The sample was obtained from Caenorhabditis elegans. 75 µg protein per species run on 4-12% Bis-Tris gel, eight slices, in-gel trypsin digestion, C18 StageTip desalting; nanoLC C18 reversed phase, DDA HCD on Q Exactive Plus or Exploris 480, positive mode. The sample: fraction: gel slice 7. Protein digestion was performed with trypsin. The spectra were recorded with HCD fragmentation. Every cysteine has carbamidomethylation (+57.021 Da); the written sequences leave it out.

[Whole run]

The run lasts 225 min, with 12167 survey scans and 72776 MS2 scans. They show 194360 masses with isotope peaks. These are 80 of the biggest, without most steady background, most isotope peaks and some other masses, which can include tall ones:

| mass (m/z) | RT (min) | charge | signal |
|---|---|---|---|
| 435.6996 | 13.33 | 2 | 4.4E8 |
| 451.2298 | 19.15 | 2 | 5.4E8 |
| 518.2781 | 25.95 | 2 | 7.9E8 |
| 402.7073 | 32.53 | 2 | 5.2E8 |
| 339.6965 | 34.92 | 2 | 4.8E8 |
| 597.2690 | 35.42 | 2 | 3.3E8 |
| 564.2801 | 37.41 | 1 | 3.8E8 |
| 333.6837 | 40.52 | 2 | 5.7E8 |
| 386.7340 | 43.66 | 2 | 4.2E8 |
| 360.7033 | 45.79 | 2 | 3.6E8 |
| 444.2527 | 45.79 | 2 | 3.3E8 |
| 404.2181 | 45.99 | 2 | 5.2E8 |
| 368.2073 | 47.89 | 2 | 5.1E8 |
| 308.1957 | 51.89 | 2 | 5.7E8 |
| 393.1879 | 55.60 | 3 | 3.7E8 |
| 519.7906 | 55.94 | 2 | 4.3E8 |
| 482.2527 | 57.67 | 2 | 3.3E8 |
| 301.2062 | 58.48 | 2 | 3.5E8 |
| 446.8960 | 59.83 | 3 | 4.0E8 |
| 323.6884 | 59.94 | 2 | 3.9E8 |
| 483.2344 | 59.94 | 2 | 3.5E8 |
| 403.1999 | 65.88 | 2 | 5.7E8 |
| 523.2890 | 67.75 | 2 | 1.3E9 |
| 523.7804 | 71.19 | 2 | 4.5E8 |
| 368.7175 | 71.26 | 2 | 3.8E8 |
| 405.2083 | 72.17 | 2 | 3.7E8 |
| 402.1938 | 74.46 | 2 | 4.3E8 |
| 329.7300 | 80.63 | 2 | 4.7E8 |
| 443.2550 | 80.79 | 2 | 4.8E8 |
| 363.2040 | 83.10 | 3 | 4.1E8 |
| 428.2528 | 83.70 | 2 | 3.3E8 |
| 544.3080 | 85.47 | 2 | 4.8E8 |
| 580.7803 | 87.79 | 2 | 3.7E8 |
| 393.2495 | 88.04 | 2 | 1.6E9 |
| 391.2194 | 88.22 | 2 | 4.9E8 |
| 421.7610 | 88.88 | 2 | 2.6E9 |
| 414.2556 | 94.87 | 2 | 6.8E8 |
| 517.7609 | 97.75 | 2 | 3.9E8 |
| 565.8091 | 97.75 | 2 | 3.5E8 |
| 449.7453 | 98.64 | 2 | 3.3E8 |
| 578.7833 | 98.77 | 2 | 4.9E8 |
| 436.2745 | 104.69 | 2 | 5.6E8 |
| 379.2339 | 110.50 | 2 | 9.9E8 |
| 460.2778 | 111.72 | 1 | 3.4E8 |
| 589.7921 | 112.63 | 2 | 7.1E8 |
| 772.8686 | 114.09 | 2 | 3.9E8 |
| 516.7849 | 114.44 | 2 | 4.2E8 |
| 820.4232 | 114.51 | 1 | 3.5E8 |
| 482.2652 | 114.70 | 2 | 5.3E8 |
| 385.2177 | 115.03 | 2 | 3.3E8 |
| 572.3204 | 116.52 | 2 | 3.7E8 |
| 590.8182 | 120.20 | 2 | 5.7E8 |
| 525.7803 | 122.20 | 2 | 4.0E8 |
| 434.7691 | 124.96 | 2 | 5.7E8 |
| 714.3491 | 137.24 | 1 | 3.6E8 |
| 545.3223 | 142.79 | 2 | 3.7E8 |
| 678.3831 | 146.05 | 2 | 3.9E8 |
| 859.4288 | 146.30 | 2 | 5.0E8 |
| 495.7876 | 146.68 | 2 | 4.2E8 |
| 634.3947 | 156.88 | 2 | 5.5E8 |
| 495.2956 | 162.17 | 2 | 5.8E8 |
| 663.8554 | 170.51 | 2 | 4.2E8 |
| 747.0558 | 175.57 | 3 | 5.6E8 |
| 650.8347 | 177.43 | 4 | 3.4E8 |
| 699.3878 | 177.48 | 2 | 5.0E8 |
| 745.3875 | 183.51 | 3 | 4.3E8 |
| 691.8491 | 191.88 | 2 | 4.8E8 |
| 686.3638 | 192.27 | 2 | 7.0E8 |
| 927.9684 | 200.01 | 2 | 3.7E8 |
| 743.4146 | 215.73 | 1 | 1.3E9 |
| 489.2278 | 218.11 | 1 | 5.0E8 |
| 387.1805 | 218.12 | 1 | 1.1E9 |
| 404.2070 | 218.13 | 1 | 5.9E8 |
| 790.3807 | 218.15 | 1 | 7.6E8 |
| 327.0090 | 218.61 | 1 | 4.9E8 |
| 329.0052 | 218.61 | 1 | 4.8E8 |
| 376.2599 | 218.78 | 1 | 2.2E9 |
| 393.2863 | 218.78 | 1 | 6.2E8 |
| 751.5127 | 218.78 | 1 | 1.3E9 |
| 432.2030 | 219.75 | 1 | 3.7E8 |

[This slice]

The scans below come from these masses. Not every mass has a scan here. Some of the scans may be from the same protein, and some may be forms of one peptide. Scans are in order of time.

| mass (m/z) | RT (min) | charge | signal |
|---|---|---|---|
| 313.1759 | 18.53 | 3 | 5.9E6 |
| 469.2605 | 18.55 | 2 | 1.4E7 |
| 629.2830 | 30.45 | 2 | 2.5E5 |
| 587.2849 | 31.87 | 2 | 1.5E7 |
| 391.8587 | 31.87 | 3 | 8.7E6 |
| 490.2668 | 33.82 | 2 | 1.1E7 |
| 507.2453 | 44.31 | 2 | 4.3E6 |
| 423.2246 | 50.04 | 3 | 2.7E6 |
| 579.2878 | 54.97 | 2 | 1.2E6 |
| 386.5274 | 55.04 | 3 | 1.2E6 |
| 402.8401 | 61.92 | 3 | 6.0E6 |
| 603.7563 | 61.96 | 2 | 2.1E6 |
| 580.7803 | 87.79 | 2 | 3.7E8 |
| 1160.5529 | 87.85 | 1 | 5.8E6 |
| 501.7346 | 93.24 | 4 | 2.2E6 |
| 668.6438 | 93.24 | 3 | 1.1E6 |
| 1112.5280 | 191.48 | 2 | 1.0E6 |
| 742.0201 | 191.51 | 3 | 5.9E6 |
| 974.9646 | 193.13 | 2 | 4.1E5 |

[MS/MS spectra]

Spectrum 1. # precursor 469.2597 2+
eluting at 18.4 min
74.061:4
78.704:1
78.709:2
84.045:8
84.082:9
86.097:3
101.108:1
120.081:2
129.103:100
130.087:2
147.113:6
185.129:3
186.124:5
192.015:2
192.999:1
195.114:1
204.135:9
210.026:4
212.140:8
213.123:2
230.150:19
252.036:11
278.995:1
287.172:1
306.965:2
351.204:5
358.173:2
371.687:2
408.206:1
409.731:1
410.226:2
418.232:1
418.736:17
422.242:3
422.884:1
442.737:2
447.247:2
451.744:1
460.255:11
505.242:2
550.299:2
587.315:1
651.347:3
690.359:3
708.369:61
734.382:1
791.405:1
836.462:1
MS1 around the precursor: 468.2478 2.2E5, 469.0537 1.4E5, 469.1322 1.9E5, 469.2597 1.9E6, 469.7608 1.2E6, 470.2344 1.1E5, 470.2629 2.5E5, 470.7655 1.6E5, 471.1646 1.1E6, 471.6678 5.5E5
Best candidate: TKGTQAFGK - 99%
From: Large ribosomal subunit protein eL37 (rpl-37.2, P49622, Caenorhabditis elegans)
Fragment annotation: [(74.061, "a1"), (84.045, "immonium Q-NH3"), (84.082, "immonium K-NH3"), (101.108, "immonium K"), (120.081, "immonium F"), (129.103, "y1-H2O"), (130.087, "y1-NH3"), (147.113, "y1"), (186.124, "y2-H2O"), (204.135, "y2"), (212.140, "b2-H2O"), (213.123, "b2-NH3"), (230.150, "b2"), (287.172, "b3"), (351.204, "y3"), (358.173, "int GTQA"), (409.731, "y8-H2O²⁺"), (410.226, "y8-NH3²⁺"), (418.736, "y8²⁺"), (422.242, "y4"), (460.255, "p-H2O²⁺"), (550.299, "y5"), (587.315, "b6"), (651.347, "y6"), (690.359, "y7-H2O"), (708.369, "y7"), (734.382, "b7"), (791.405, "b8"), (836.462, "y8")]

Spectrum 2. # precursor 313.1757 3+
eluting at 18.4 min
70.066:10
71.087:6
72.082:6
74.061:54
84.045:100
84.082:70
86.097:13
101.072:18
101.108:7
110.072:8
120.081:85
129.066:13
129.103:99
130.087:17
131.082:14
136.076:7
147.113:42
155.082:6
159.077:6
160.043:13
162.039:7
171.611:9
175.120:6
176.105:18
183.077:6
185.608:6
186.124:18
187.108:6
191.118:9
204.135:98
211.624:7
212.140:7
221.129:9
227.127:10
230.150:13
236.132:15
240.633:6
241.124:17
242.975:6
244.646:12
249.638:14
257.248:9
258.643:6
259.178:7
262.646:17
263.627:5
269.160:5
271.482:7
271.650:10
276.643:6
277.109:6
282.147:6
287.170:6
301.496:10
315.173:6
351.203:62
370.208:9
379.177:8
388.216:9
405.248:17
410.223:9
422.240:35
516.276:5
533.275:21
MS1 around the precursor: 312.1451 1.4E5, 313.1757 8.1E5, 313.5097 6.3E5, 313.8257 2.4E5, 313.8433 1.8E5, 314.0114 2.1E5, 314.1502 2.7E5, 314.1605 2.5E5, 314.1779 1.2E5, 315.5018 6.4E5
The same neutral mass as scan 1, in a different charge state and at about the same time. Shared peaks include scan 1's b2, b3, y1, y2, y3 and y4.
Best candidate: TKGTQAFGK - 99%
From: Large ribosomal subunit protein eL37 (rpl-37.2, P49622, Caenorhabditis elegans)
Fragment annotation: [(74.061, "y1²⁺"), (84.045, "immonium Q-NH3"), (84.082, "immonium K-NH3"), (101.072, "immonium Q"), (101.108, "immonium K"), (120.081, "immonium F"), (129.103, "y1-H2O"), (130.087, "y1-NH3"), (131.082, "int GT-CO"), (147.113, "y1"), (159.077, "int GT"), (176.105, "y3²⁺"), (185.608, "b4-H2O²⁺"), (186.124, "y2-H2O"), (187.108, "y2-NH3"), (204.135, "y2"), (211.624, "y4²⁺"), (212.140, "b2-H2O"), (230.150, "b2"), (249.638, "b5-H2O²⁺"), (258.643, "b5²⁺"), (259.178, "a3"), (269.160, "b3-H2O"), (287.170, "b3"), (351.203, "y3"), (370.208, "b4-H2O"), (388.216, "b4"), (410.223, "y8-NH3²⁺"), (422.240, "y4"), (516.276, "b5"), (533.275, "y5-NH3")]

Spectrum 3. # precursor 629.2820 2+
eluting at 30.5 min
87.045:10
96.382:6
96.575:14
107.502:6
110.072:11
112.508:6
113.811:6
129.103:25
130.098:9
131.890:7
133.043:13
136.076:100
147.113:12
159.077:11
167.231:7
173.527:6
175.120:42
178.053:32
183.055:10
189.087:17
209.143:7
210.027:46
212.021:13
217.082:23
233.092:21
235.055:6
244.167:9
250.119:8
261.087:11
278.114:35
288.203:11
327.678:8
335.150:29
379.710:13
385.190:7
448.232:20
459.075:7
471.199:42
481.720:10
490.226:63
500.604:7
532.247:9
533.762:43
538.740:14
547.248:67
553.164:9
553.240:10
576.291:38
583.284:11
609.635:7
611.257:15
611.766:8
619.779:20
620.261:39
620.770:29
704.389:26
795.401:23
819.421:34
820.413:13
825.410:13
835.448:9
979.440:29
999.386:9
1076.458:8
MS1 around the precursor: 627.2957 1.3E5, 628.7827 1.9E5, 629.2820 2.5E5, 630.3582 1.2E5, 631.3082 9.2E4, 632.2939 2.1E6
Best candidate: YNCDKQICR via the M+1 peak - 99%
From: Ubiquitin-ribosomal protein eL40 fusion protein (ubq-2, P49632, Caenorhabditis elegans)
Fragment annotation: [(133.043, "immonium C(cam)"), (136.076, "immonium Y"), (175.120, "y1"), (250.119, "a2"), (261.087, "b2-NH3"), (278.114, "b2"), (335.150, "y2"), (448.232, "y3"), (481.720, "y7-NH3²⁺"), (490.226, "y7²⁺"), (538.740, "y8-NH3²⁺"), (547.248, "y8²⁺"), (553.164, "b4"), (576.291, "y4"), (619.779, "p-H2O²⁺"), (620.261, "p-NH3²⁺"), (704.389, "y5"), (819.421, "y6"), (979.440, "y7"), (1076.458, "y8-NH3")]

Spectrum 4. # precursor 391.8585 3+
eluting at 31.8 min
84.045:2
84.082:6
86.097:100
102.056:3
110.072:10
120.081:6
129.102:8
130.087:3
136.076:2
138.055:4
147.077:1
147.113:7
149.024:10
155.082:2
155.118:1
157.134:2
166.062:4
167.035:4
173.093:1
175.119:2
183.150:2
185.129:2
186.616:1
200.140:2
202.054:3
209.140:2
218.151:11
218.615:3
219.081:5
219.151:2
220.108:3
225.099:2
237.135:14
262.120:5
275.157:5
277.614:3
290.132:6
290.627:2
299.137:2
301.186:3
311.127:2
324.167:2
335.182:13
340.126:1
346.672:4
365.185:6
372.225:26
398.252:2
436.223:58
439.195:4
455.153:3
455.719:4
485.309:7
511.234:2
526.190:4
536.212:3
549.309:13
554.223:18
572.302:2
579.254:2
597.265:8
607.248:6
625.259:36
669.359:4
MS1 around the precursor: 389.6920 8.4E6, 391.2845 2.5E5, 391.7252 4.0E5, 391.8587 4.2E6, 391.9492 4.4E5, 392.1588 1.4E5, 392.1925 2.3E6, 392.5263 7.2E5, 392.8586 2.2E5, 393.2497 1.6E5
Best candidate: VHSDDAIAM[Oxidation]AK - 99%
From: Bifunctional L-3-cyanoalanine synthase/cysteine synthase (cysl-2, O45679, Caenorhabditis elegans)
Fragment annotation: [(84.082, "immonium K-NH3"), (86.097, "immonium L/I"), (110.072, "immonium H"), (129.102, "y1-H2O"), (130.087, "y1-NH3"), (147.113, "y1"), (157.134, "int AI-CO"), (185.129, "int AI"), (186.616, "y4-CH4SO²⁺"), (200.140, "y2-H2O"), (209.140, "a2"), (218.151, "y2"), (218.615, "y4²⁺"), (219.081, "int AM[Oxidation]"), (219.151, "y2+i"), (225.099, "int HS"), (237.135, "b2"), (275.157, "y5²⁺"), (277.614, "b5²⁺"), (301.186, "y3-CH4SO"), (324.167, "b3"), (340.126, "int HSD"), (365.185, "y3"), (372.225, "y4-CH4SO"), (436.223, "y4"), (439.195, "b4"), (455.153, "int HSDD"), (485.309, "y5-CH4SO"), (536.212, "b5-H2O"), (549.309, "y5"), (554.223, "b5"), (597.265, "a6"), (607.248, "b6-H2O"), (625.259, "b6")]

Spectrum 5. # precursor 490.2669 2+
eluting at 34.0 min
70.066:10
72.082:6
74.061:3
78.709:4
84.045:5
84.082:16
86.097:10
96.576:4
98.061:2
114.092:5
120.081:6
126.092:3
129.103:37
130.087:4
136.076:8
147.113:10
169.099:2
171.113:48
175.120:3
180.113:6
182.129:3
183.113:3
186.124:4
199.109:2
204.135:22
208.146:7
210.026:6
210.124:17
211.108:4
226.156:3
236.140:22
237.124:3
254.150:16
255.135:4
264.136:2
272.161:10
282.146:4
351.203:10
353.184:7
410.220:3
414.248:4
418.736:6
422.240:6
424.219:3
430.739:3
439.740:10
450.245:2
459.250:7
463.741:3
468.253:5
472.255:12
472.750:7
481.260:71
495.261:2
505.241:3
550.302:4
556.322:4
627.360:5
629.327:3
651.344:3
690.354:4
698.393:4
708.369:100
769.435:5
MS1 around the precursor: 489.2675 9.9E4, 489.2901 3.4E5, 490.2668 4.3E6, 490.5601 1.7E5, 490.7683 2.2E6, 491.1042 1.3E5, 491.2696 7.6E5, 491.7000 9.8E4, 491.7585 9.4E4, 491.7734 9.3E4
Relative to scan 2, this peptide measures about 42.01 Da heavier. Shared peaks include that scan's y1, y2, y3 and y4. Shifted by that mass: scan 2's b2 to 272.161.
Best candidate: [Acetyl]-TKGTQAFGK - 95%
From: Large ribosomal subunit protein eL37 (rpl-37.2, P49622, Caenorhabditis elegans)
Fragment annotation: [(74.061, "immonium T"), (84.045, "immonium Q-NH3"), (84.082, "immonium K-NH3"), (120.081, "immonium F"), (129.103, "y1-H2O"), (130.087, "y1-NH3"), (147.113, "y1"), (186.124, "y2-H2O"), (204.135, "y2"), (254.150, "b2-H2O"), (255.135, "b2-NH3"), (272.161, "b2"), (351.203, "y3"), (410.220, "y8-NH3²⁺"), (418.736, "y8²⁺"), (422.240, "y4"), (481.260, "p-H2O²⁺"), (550.302, "y5"), (629.327, "b6"), (651.344, "y6"), (690.354, "y7-H2O"), (708.369, "y7")]

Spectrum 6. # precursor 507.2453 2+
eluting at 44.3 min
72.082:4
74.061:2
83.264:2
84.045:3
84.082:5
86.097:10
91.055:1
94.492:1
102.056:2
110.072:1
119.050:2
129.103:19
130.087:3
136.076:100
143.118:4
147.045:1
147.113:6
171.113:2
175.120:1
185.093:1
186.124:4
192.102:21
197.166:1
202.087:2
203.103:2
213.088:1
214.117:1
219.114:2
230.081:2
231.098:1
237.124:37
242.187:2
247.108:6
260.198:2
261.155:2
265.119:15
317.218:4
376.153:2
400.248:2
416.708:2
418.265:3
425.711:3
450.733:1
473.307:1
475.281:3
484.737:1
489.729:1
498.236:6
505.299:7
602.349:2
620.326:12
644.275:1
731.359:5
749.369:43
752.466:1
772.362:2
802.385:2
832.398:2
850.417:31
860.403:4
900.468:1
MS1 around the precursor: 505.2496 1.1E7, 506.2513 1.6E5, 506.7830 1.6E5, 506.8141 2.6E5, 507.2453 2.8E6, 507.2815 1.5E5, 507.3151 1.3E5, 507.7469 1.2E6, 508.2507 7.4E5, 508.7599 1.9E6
Best candidate: YTEDSTGLK - 99%
From: Protein transport protein Sec61 subunit beta (sec-61.b, Q95XS2, Caenorhabditis elegans)
Fragment annotation: [(74.061, "immonium T"), (84.045, "immonium E-H2O"), (84.082, "immonium K-NH3"), (86.097, "immonium L/I"), (102.056, "immonium E"), (129.103, "y1-H2O"), (130.087, "y1-NH3"), (136.076, "immonium Y"), (143.118, "int GL-CO"), (147.113, "y1"), (171.113, "int GL"), (203.103, "int TE-CO"), (213.088, "int TE-H2O"), (231.098, "int TE"), (237.124, "a2"), (242.187, "y2-H2O"), (247.108, "b2-H2O"), (260.198, "y2"), (265.119, "b2"), (317.218, "y3"), (376.153, "b3-H2O"), (416.708, "y8-H2O²⁺"), (418.265, "y4"), (425.711, "y8²⁺"), (498.236, "p-H2O²⁺"), (505.299, "y5"), (620.326, "y6"), (731.359, "y7-H2O"), (749.369, "y7"), (850.417, "y8")]

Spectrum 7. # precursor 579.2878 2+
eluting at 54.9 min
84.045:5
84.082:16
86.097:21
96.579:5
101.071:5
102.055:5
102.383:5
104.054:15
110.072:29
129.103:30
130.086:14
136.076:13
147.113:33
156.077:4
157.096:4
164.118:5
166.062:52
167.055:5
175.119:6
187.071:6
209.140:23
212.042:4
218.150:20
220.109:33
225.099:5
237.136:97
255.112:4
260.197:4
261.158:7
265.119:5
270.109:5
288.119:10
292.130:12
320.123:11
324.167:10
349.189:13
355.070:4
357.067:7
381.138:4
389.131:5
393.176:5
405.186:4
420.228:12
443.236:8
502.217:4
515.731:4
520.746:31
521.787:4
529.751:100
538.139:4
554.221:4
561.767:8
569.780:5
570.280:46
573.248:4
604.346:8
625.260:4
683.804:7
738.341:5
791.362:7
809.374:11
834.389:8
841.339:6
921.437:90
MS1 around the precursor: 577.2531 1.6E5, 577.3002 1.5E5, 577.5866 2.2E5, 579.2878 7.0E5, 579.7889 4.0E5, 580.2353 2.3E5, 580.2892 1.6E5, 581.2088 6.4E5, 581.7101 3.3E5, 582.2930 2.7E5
Relative to scan 4, the neutral mass is about 15.99 Da lighter. Shared peaks include scan 4's b2, b3, b5, b6, y1 and y2. Moved by the same mass: scan 4's y3 to 349.189, y4 to 420.228.
Best candidate: VHSDDAIAMAK - 99%
From: Bifunctional L-3-cyanoalanine synthase/cysteine synthase (cysl-2, O45679, Caenorhabditis elegans)
Fragment annotation: [(84.082, "immonium K-NH3"), (86.097, "immonium L/I"), (104.054, "immonium M"), (110.072, "immonium H"), (129.103, "y1-H2O"), (130.086, "y1-NH3"), (147.113, "y1"), (187.071, "int DA"), (209.140, "a2"), (218.150, "y2"), (225.099, "int HS"), (237.136, "b2"), (324.167, "b3"), (349.189, "y3"), (389.131, "int SDDA"), (420.228, "y4"), (520.746, "y10-H2O²⁺"), (529.751, "y10²⁺"), (554.221, "b5"), (570.280, "p-H2O²⁺"), (604.346, "y6"), (625.260, "b6"), (738.341, "b7"), (791.362, "b8-H2O"), (809.374, "b8"), (921.437, "y9")]

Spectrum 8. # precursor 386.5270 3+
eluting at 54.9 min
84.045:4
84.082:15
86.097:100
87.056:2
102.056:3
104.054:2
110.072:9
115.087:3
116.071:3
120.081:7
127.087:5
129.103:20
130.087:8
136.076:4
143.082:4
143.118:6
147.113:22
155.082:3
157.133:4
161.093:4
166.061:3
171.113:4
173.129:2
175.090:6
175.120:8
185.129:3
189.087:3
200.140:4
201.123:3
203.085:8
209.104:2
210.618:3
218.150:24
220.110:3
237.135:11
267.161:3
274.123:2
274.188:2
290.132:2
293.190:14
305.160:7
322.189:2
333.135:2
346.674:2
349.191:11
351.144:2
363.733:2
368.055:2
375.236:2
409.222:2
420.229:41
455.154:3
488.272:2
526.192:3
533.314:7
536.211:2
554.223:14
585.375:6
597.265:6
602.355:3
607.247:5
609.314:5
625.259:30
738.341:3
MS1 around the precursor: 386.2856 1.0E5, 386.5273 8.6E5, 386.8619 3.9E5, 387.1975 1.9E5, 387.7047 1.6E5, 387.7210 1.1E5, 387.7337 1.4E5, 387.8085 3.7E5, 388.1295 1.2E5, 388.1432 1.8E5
The same neutral mass as scan 7, at another charge and at about the same time. Recurring here: that scan's b2, b5, b6, b7, y1, y2, y3 and y4.
Best candidate: VHSDDAIAMAK - 99%
From: Bifunctional L-3-cyanoalanine synthase/cysteine synthase (cysl-2, O45679, Caenorhabditis elegans)
Fragment annotation: [(84.082, "immonium K-NH3"), (86.097, "immonium L/I"), (104.054, "immonium M"), (110.072, "immonium H"), (129.103, "y1-H2O"), (130.087, "y1-NH3"), (147.113, "y1"), (157.133, "int AI-CO"), (175.090, "int AM-CO"), (185.129, "int AI"), (200.140, "y2-H2O"), (201.123, "y2-NH3"), (203.085, "int AM"), (210.618, "y4²⁺"), (218.150, "y2"), (237.135, "b2"), (267.161, "y5²⁺"), (274.123, "int AMA"), (349.191, "y3"), (420.229, "y4"), (455.154, "int HSDD"), (533.314, "y5"), (536.211, "b5-H2O"), (554.223, "b5"), (597.265, "a6"), (607.247, "b6-H2O"), (625.259, "b6"), (738.341, "b7")]

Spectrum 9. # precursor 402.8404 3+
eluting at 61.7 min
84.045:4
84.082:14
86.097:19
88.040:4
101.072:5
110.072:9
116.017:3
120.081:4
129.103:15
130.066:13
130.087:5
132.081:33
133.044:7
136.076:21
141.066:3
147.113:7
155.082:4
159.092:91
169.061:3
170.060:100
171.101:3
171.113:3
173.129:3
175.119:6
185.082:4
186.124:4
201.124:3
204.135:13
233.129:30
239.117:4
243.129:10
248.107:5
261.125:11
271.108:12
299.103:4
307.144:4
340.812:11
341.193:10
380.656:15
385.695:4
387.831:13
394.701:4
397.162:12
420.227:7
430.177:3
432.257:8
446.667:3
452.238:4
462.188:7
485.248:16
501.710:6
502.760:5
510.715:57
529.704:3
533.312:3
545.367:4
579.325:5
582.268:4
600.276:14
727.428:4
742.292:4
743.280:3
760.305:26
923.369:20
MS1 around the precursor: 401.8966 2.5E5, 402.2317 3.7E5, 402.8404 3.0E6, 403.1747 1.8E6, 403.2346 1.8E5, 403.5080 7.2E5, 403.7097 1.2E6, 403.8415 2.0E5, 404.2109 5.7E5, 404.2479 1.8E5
Best candidate: WPYCDGSHGK - 99%
From: Kinesin like protein (klp-17, Q9NL51, Caenorhabditis elegans)
Fragment annotation: [(84.082, "immonium K-NH3"), (88.040, "immonium D"), (110.072, "immonium H"), (129.103, "y1-H2O"), (130.087, "y1-NH3"), (133.044, "immonium C(cam)"), (136.076, "immonium Y"), (147.113, "y1"), (159.092, "immonium W"), (171.101, "y3²⁺"), (186.124, "y2-H2O"), (204.135, "y2"), (233.129, "int PY-CO"), (243.129, "y5²⁺"), (261.125, "int PY"), (340.812, "y9³⁺"), (341.193, "y3"), (380.656, "y7²⁺"), (397.162, "p-NH3³⁺"), (462.188, "y8²⁺"), (485.248, "y5"), (501.710, "y9-H2O²⁺"), (510.715, "y9²⁺"), (582.268, "y6-H2O"), (600.276, "y6"), (742.292, "y7-H2O"), (743.280, "y7-NH3"), (760.305, "y7"), (923.369, "y8")]

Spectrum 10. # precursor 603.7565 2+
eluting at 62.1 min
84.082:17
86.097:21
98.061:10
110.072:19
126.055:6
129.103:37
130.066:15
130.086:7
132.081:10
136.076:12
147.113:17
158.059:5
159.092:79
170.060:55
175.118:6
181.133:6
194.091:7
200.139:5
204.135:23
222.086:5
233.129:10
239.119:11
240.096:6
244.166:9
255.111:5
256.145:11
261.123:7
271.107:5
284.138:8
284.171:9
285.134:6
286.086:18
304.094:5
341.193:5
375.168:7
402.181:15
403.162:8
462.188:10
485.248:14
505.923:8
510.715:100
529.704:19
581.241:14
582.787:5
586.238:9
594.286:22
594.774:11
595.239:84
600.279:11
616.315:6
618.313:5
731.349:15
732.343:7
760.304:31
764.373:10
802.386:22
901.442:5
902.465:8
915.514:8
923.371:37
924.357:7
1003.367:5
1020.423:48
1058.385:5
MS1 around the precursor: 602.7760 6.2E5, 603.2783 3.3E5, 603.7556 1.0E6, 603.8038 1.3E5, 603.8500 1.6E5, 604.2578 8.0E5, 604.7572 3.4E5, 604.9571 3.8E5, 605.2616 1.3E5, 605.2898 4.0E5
Same neutral mass as scan 9, in a different charge state and at about the same time. The peaks in common include that scan's y2, y3, y5, y6, y7, y8, y8²⁺ and y9²⁺.
Best candidate: WPYCDGSHGK - 99%
From: Kinesin like protein (klp-17, Q9NL51, Caenorhabditis elegans)
Fragment annotation: [(84.082, "immonium K-NH3"), (110.072, "immonium H"), (129.103, "y1-H2O"), (130.086, "y1-NH3"), (136.076, "immonium Y"), (147.113, "y1"), (159.092, "immonium W"), (204.135, "y2"), (233.129, "int PY-CO"), (256.145, "a2"), (261.123, "int PY"), (284.138, "b2"), (341.193, "y3"), (462.188, "y8²⁺"), (485.248, "y5"), (510.715, "y9²⁺"), (595.239, "p-NH3²⁺"), (600.279, "y6"), (760.304, "y7"), (923.371, "y8"), (1003.367, "b8"), (1020.423, "y9")]

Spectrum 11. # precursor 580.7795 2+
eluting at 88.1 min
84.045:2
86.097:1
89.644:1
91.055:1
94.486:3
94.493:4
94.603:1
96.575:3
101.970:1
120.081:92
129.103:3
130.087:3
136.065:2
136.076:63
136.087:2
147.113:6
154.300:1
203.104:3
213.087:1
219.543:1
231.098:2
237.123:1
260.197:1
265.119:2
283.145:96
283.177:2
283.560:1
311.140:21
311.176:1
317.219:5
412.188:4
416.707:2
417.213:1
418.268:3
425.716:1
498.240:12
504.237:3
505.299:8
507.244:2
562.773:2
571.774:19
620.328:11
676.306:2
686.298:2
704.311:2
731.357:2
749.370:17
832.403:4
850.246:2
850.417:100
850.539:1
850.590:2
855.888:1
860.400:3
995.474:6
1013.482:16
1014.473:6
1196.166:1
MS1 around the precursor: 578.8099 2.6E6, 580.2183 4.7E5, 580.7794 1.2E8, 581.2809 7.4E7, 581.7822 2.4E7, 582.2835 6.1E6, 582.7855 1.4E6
Against scan 6, this peptide measures about 147.07 Da heavier. Shared peaks include that scan's y2, y3, y4, y5, y6, y7, y8 and y8²⁺. Moved by the same mass: that scan's b2 to 412.188 (b3 here).
Best candidate: FYTEDSTGLK - 99%
From: Protein transport protein Sec61 subunit beta (sec-61.b, Q95XS2, Caenorhabditis elegans)
Fragment annotation: [(84.045, "immonium E-H2O"), (86.097, "immonium L/I"), (120.081, "immonium F"), (129.103, "y1-H2O"), (130.087, "y1-NH3"), (136.076, "immonium Y"), (147.113, "y1"), (203.104, "int TE-CO"), (213.087, "int TE-H2O"), (231.098, "int TE"), (237.123, "int YT-CO"), (260.197, "y2"), (265.119, "int YT"), (283.145, "a2"), (311.140, "b2"), (317.219, "y3"), (412.188, "b3"), (416.707, "y8-H2O²⁺"), (418.268, "y4"), (425.716, "y8²⁺"), (498.240, "y9-H2O²⁺"), (505.299, "y5"), (507.244, "y9²⁺"), (571.774, "p-H2O²⁺"), (620.328, "y6"), (731.357, "y7-H2O"), (749.370, "y7"), (832.403, "y8-H2O"), (850.417, "y8"), (995.474, "y9-H2O"), (1013.482, "y9")]

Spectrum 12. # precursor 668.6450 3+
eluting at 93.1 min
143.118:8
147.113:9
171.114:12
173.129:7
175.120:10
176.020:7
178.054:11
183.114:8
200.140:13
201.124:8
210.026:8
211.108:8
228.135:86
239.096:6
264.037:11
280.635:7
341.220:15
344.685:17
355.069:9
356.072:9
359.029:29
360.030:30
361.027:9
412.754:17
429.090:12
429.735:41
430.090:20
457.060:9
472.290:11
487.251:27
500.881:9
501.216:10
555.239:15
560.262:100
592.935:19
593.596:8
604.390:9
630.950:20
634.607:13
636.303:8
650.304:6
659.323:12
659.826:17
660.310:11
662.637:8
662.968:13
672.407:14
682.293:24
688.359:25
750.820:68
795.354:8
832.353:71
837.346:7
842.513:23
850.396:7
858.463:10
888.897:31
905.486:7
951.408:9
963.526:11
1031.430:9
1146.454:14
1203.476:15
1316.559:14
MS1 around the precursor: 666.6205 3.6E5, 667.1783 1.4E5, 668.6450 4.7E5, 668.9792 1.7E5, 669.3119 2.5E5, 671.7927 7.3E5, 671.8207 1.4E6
Best candidate: LNIYHDCDDGLKPCQR - 50%; or INIYHDCDDGIKPCQR - 50%
Mass alone cannot separate the I and L versions.
From: Transthyretin-like protein 33 (ttr-33, Q8I7H9, Caenorhabditis elegans)
Fragment annotation (first sequence): [(143.118, "int GL-CO"), (171.114, "int GL"), (175.120, "y1"), (200.140, "a2"), (211.108, "b2-NH3"), (228.135, "b2"), (280.635, "y4²⁺"), (341.220, "b3"), (344.685, "y5²⁺"), (429.735, "y7²⁺"), (487.251, "y8²⁺"), (555.239, "y13³⁺"), (560.262, "y4"), (592.935, "y14³⁺"), (630.950, "y15³⁺"), (662.637, "p-H2O³⁺"), (662.968, "p-NH3³⁺"), (682.293, "y11²⁺"), (688.359, "y5"), (750.820, "y12²⁺"), (832.353, "y13²⁺"), (858.463, "y7"), (888.897, "y14²⁺"), (1031.430, "b8"), (1146.454, "b9"), (1203.476, "b10"), (1316.559, "b11")]

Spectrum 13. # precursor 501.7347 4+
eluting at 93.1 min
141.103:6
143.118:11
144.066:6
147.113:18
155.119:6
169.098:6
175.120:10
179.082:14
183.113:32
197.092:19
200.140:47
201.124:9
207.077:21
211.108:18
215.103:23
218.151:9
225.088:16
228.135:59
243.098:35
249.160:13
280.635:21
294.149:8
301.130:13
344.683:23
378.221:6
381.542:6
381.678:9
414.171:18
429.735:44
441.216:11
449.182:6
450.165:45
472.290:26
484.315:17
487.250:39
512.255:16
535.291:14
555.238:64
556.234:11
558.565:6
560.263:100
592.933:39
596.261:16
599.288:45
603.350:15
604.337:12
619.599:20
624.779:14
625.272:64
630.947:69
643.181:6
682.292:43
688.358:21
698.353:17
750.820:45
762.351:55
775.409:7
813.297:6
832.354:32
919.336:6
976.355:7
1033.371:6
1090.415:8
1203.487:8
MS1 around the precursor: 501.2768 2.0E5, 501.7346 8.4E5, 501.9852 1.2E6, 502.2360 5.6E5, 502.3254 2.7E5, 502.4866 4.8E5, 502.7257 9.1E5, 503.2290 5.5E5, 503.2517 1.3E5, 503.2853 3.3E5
Best candidate: LNIYHDCDDGLKPCQR - 50%; or INIYHDCDDGIKPCQR - 50%
Mass alone cannot separate the I and L versions.
From: Transthyretin-like protein 33 (ttr-33, Q8I7H9, Caenorhabditis elegans)
Fragment annotation (first sequence): [(175.120, "y1"), (200.140, "a2"), (211.108, "b2-NH3"), (228.135, "b2"), (280.635, "y4²⁺"), (301.130, "int YH"), (344.683, "y5²⁺"), (429.735, "y7²⁺"), (487.250, "y8²⁺"), (555.238, "y13³⁺"), (560.263, "y4"), (592.933, "y14³⁺"), (624.779, "y10²⁺"), (630.947, "y15³⁺"), (682.292, "y11²⁺"), (688.358, "y5"), (750.820, "y12²⁺"), (762.351, "b13-H2O²⁺"), (832.354, "y13²⁺"), (1203.487, "b10")]

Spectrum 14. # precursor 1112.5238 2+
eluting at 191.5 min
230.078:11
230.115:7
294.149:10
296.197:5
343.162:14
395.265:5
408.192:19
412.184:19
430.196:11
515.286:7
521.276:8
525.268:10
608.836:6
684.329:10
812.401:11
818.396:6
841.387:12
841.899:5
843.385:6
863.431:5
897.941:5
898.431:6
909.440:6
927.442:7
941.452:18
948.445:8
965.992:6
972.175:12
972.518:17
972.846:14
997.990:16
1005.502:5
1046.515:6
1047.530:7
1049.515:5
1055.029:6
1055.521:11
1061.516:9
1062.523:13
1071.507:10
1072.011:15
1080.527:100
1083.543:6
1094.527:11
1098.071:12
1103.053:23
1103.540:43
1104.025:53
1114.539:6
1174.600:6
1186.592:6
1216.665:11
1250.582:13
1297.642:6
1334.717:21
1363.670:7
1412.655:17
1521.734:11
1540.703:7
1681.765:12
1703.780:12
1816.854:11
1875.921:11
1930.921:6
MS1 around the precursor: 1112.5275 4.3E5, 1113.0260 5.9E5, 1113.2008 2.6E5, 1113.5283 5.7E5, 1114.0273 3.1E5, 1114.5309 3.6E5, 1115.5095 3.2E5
Best candidate: NDLSICGTLHSVDQYLNM[Oxidation]K - 99%
From: U6 snRNA-associated Sm-like protein LSm2 (gut-2, P92022, Caenorhabditis elegans)
Fragment annotation: [(230.078, "b2"), (294.149, "y2"), (343.162, "b3"), (408.192, "y3"), (412.184, "b4-H2O"), (430.196, "b4"), (521.276, "y4"), (525.268, "b5-H2O"), (684.329, "y5"), (812.401, "y6"), (841.387, "y14²⁺"), (843.385, "b15-H2O²⁺"), (863.431, "y7-CH4SO"), (897.941, "y15²⁺"), (927.442, "y7"), (941.452, "y16²⁺"), (965.992, "y17-CH4SO²⁺"), (997.990, "y17²⁺"), (1046.515, "y18-H2O²⁺"), (1055.521, "y18²⁺"), (1080.527, "p-CH4SO²⁺"), (1104.025, "p-NH3²⁺"), (1186.592, "y10-CH4SO"), (1250.582, "y10"), (1297.642, "b12"), (1363.670, "y11"), (1412.655, "b13"), (1521.734, "y13"), (1540.703, "b14"), (1681.765, "y14"), (1703.780, "b15"), (1816.854, "b16"), (1930.921, "b17")]

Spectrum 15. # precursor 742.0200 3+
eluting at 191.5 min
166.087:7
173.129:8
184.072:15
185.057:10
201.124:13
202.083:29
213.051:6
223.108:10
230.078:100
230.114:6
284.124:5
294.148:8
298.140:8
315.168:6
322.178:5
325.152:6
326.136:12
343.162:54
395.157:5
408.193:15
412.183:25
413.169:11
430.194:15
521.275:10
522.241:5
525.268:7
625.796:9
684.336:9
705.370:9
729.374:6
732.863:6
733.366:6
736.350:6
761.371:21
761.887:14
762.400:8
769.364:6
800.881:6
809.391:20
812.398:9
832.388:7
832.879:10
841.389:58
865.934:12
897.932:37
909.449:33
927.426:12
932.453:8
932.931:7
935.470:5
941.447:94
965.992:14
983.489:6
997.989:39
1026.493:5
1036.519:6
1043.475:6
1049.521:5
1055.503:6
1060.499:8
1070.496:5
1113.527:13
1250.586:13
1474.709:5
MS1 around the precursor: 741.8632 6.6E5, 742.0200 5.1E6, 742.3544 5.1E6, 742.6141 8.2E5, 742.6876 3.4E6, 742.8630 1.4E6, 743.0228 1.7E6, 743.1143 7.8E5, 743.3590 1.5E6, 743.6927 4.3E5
The same neutral mass as scan 14, in a different charge state and at about the same time. The peaks in common include scan 14's y6, y7, y10, y14²⁺, y15²⁺, y16²⁺, y17²⁺ and y18²⁺.
Best candidate: NDLSICGTLHSVDQYLNM[Oxidation]K - 99%
From: U6 snRNA-associated Sm-like protein LSm2 (gut-2, P92022, Caenorhabditis elegans)
Fragment annotation: [(173.129, "int LS-CO"), (201.124, "int LS"), (202.083, "a2"), (213.051, "b2-NH3"), (230.078, "b2"), (294.148, "y2"), (315.168, "a3"), (325.152, "b3-H2O"), (326.136, "b3-NH3"), (343.162, "b3"), (408.193, "y3"), (412.183, "b4-H2O"), (413.169, "b4-NH3"), (430.194, "b4"), (521.275, "y4"), (525.268, "b5-H2O"), (625.796, "y10²⁺"), (684.336, "y5"), (729.374, "y13-CH4SO²⁺"), (732.863, "y12²⁺"), (733.366, "y12²⁺+i"), (736.350, "p-NH3³⁺"), (761.371, "y13²⁺"), (809.391, "y14-CH4SO²⁺"), (812.398, "y6"), (832.388, "y14-H2O²⁺"), (832.879, "y14-NH3²⁺"), (841.389, "y14²⁺"), (865.934, "y15-CH4SO²⁺"), (897.932, "y15²⁺"), (909.449, "y16-CH4SO²⁺"), (927.426, "y7"), (932.931, "y16-NH3²⁺"), (941.447, "y16²⁺"), (965.992, "y17-CH4SO²⁺"), (997.989, "y17²⁺"), (1026.493, "y8"), (1049.521, "y9-CH4SO"), (1055.503, "y18²⁺"), (1113.527, "y9"), (1250.586, "y10")]

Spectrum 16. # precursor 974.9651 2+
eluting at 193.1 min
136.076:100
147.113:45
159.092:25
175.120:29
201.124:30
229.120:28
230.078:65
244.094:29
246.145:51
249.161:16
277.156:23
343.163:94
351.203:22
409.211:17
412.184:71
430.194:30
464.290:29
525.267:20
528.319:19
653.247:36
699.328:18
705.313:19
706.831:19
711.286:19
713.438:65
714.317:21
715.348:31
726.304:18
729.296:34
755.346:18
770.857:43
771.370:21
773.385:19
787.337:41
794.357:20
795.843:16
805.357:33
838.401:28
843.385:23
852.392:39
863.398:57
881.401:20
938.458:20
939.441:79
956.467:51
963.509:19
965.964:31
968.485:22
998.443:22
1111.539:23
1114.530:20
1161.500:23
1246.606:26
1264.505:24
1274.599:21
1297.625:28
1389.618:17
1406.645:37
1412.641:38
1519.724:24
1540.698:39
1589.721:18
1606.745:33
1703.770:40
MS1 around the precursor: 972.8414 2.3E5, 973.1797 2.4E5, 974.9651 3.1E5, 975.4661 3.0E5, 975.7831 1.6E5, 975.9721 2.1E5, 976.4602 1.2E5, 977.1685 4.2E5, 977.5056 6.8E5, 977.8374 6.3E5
Against scan 14, the neutral mass is about 275.12 Da lighter. The peaks in common include scan 14's b2, b3, b4, b12, b13, b14 and b15. Shifted by that mass: that scan's y5 to 409.211 (y3 here), y13 to 1246.606 (y11 here), y14 to 1406.645 (y12 here).
Best candidate: NDLSICGTLHSVDQYLN - 99%
From: U6 snRNA-associated Sm-like protein LSm2 (gut-2, P92022, Caenorhabditis elegans)
Fragment annotation: [(136.076, "immonium Y"), (201.124, "int LS"), (229.120, "y2-NH3"), (230.078, "b2"), (244.094, "int DQ"), (246.145, "y2"), (249.161, "int YL-CO"), (277.156, "int YL"), (343.163, "b3"), (409.211, "y3"), (412.184, "b4-H2O"), (430.194, "b4"), (525.267, "b5-H2O"), (706.831, "b13²⁺"), (770.857, "b14²⁺"), (838.401, "y7"), (843.385, "b15-H2O²⁺"), (852.392, "b15²⁺"), (956.467, "b9-H2O"), (965.964, "p-H2O²⁺"), (1111.539, "b10"), (1246.606, "y11"), (1297.625, "b12"), (1389.618, "y12-NH3"), (1406.645, "y12"), (1412.641, "b13"), (1519.724, "y13"), (1540.698, "b14"), (1589.721, "y14-NH3"), (1606.745, "y14"), (1703.770, "b15")]

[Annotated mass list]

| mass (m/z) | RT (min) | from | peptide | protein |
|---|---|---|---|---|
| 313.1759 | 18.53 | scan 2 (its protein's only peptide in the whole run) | TKGTQAFGK | rpl-37.2 (rests on one peptide) |
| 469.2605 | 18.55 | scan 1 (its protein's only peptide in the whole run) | TKGTQAFGK | rpl-37.2 (rests on one peptide) |
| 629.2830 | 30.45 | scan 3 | YNCDKQICR via the M+1 peak | ubq-2 |
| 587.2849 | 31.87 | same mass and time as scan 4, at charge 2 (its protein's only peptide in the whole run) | VHSDDAIAM[Oxidation]AK | cysl-2 (rests on one peptide) |
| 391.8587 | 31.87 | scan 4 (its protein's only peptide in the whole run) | VHSDDAIAM[Oxidation]AK | cysl-2 (rests on one peptide) |
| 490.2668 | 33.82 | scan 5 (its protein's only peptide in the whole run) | [Acetyl]-TKGTQAFGK | rpl-37.2 (rests on one peptide) |
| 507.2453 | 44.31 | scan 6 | YTEDSTGLK | sec-61.b |
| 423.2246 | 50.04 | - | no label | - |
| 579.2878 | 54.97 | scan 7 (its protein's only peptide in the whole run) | VHSDDAIAMAK | cysl-2 (rests on one peptide) |
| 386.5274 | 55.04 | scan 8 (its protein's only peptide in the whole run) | VHSDDAIAMAK | cysl-2 (rests on one peptide) |
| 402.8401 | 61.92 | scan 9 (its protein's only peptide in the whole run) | WPYCDGSHGK | klp-17 (rests on one peptide) |
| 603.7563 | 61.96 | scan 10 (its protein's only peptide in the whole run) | WPYCDGSHGK | klp-17 (rests on one peptide) |
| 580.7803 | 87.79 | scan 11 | FYTEDSTGLK | sec-61.b |
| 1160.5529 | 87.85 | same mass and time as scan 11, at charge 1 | FYTEDSTGLK | sec-61.b |
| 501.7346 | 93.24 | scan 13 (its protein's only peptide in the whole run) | LNIYHDCDDGLKPCQR (I or L uncertain) | ttr-33 (rests on one peptide) |
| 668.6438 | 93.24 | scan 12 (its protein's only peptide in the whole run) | LNIYHDCDDGLKPCQR (I or L uncertain) | ttr-33 (rests on one peptide) |
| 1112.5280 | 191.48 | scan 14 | NDLSICGTLHSVDQYLNM[Oxidation]K | gut-2 |
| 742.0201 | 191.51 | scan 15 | NDLSICGTLHSVDQYLNM[Oxidation]K | gut-2 |
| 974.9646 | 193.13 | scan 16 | NDLSICGTLHSVDQYLN | gut-2 |

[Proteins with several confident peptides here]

- Scans 6 and 11: 2 peptides of Protein transport protein Sec61 subunit beta (sec-61.b, Q95XS2, Caenorhabditis elegans). These scans cover residues 41-50 of its 81 residues.
- Scans 14, 15 and 16: 2 peptides of U6 snRNA-associated Sm-like protein LSm2 (gut-2, P92022, Caenorhabditis elegans). These scans cover residues 21-39 of its 97 residues.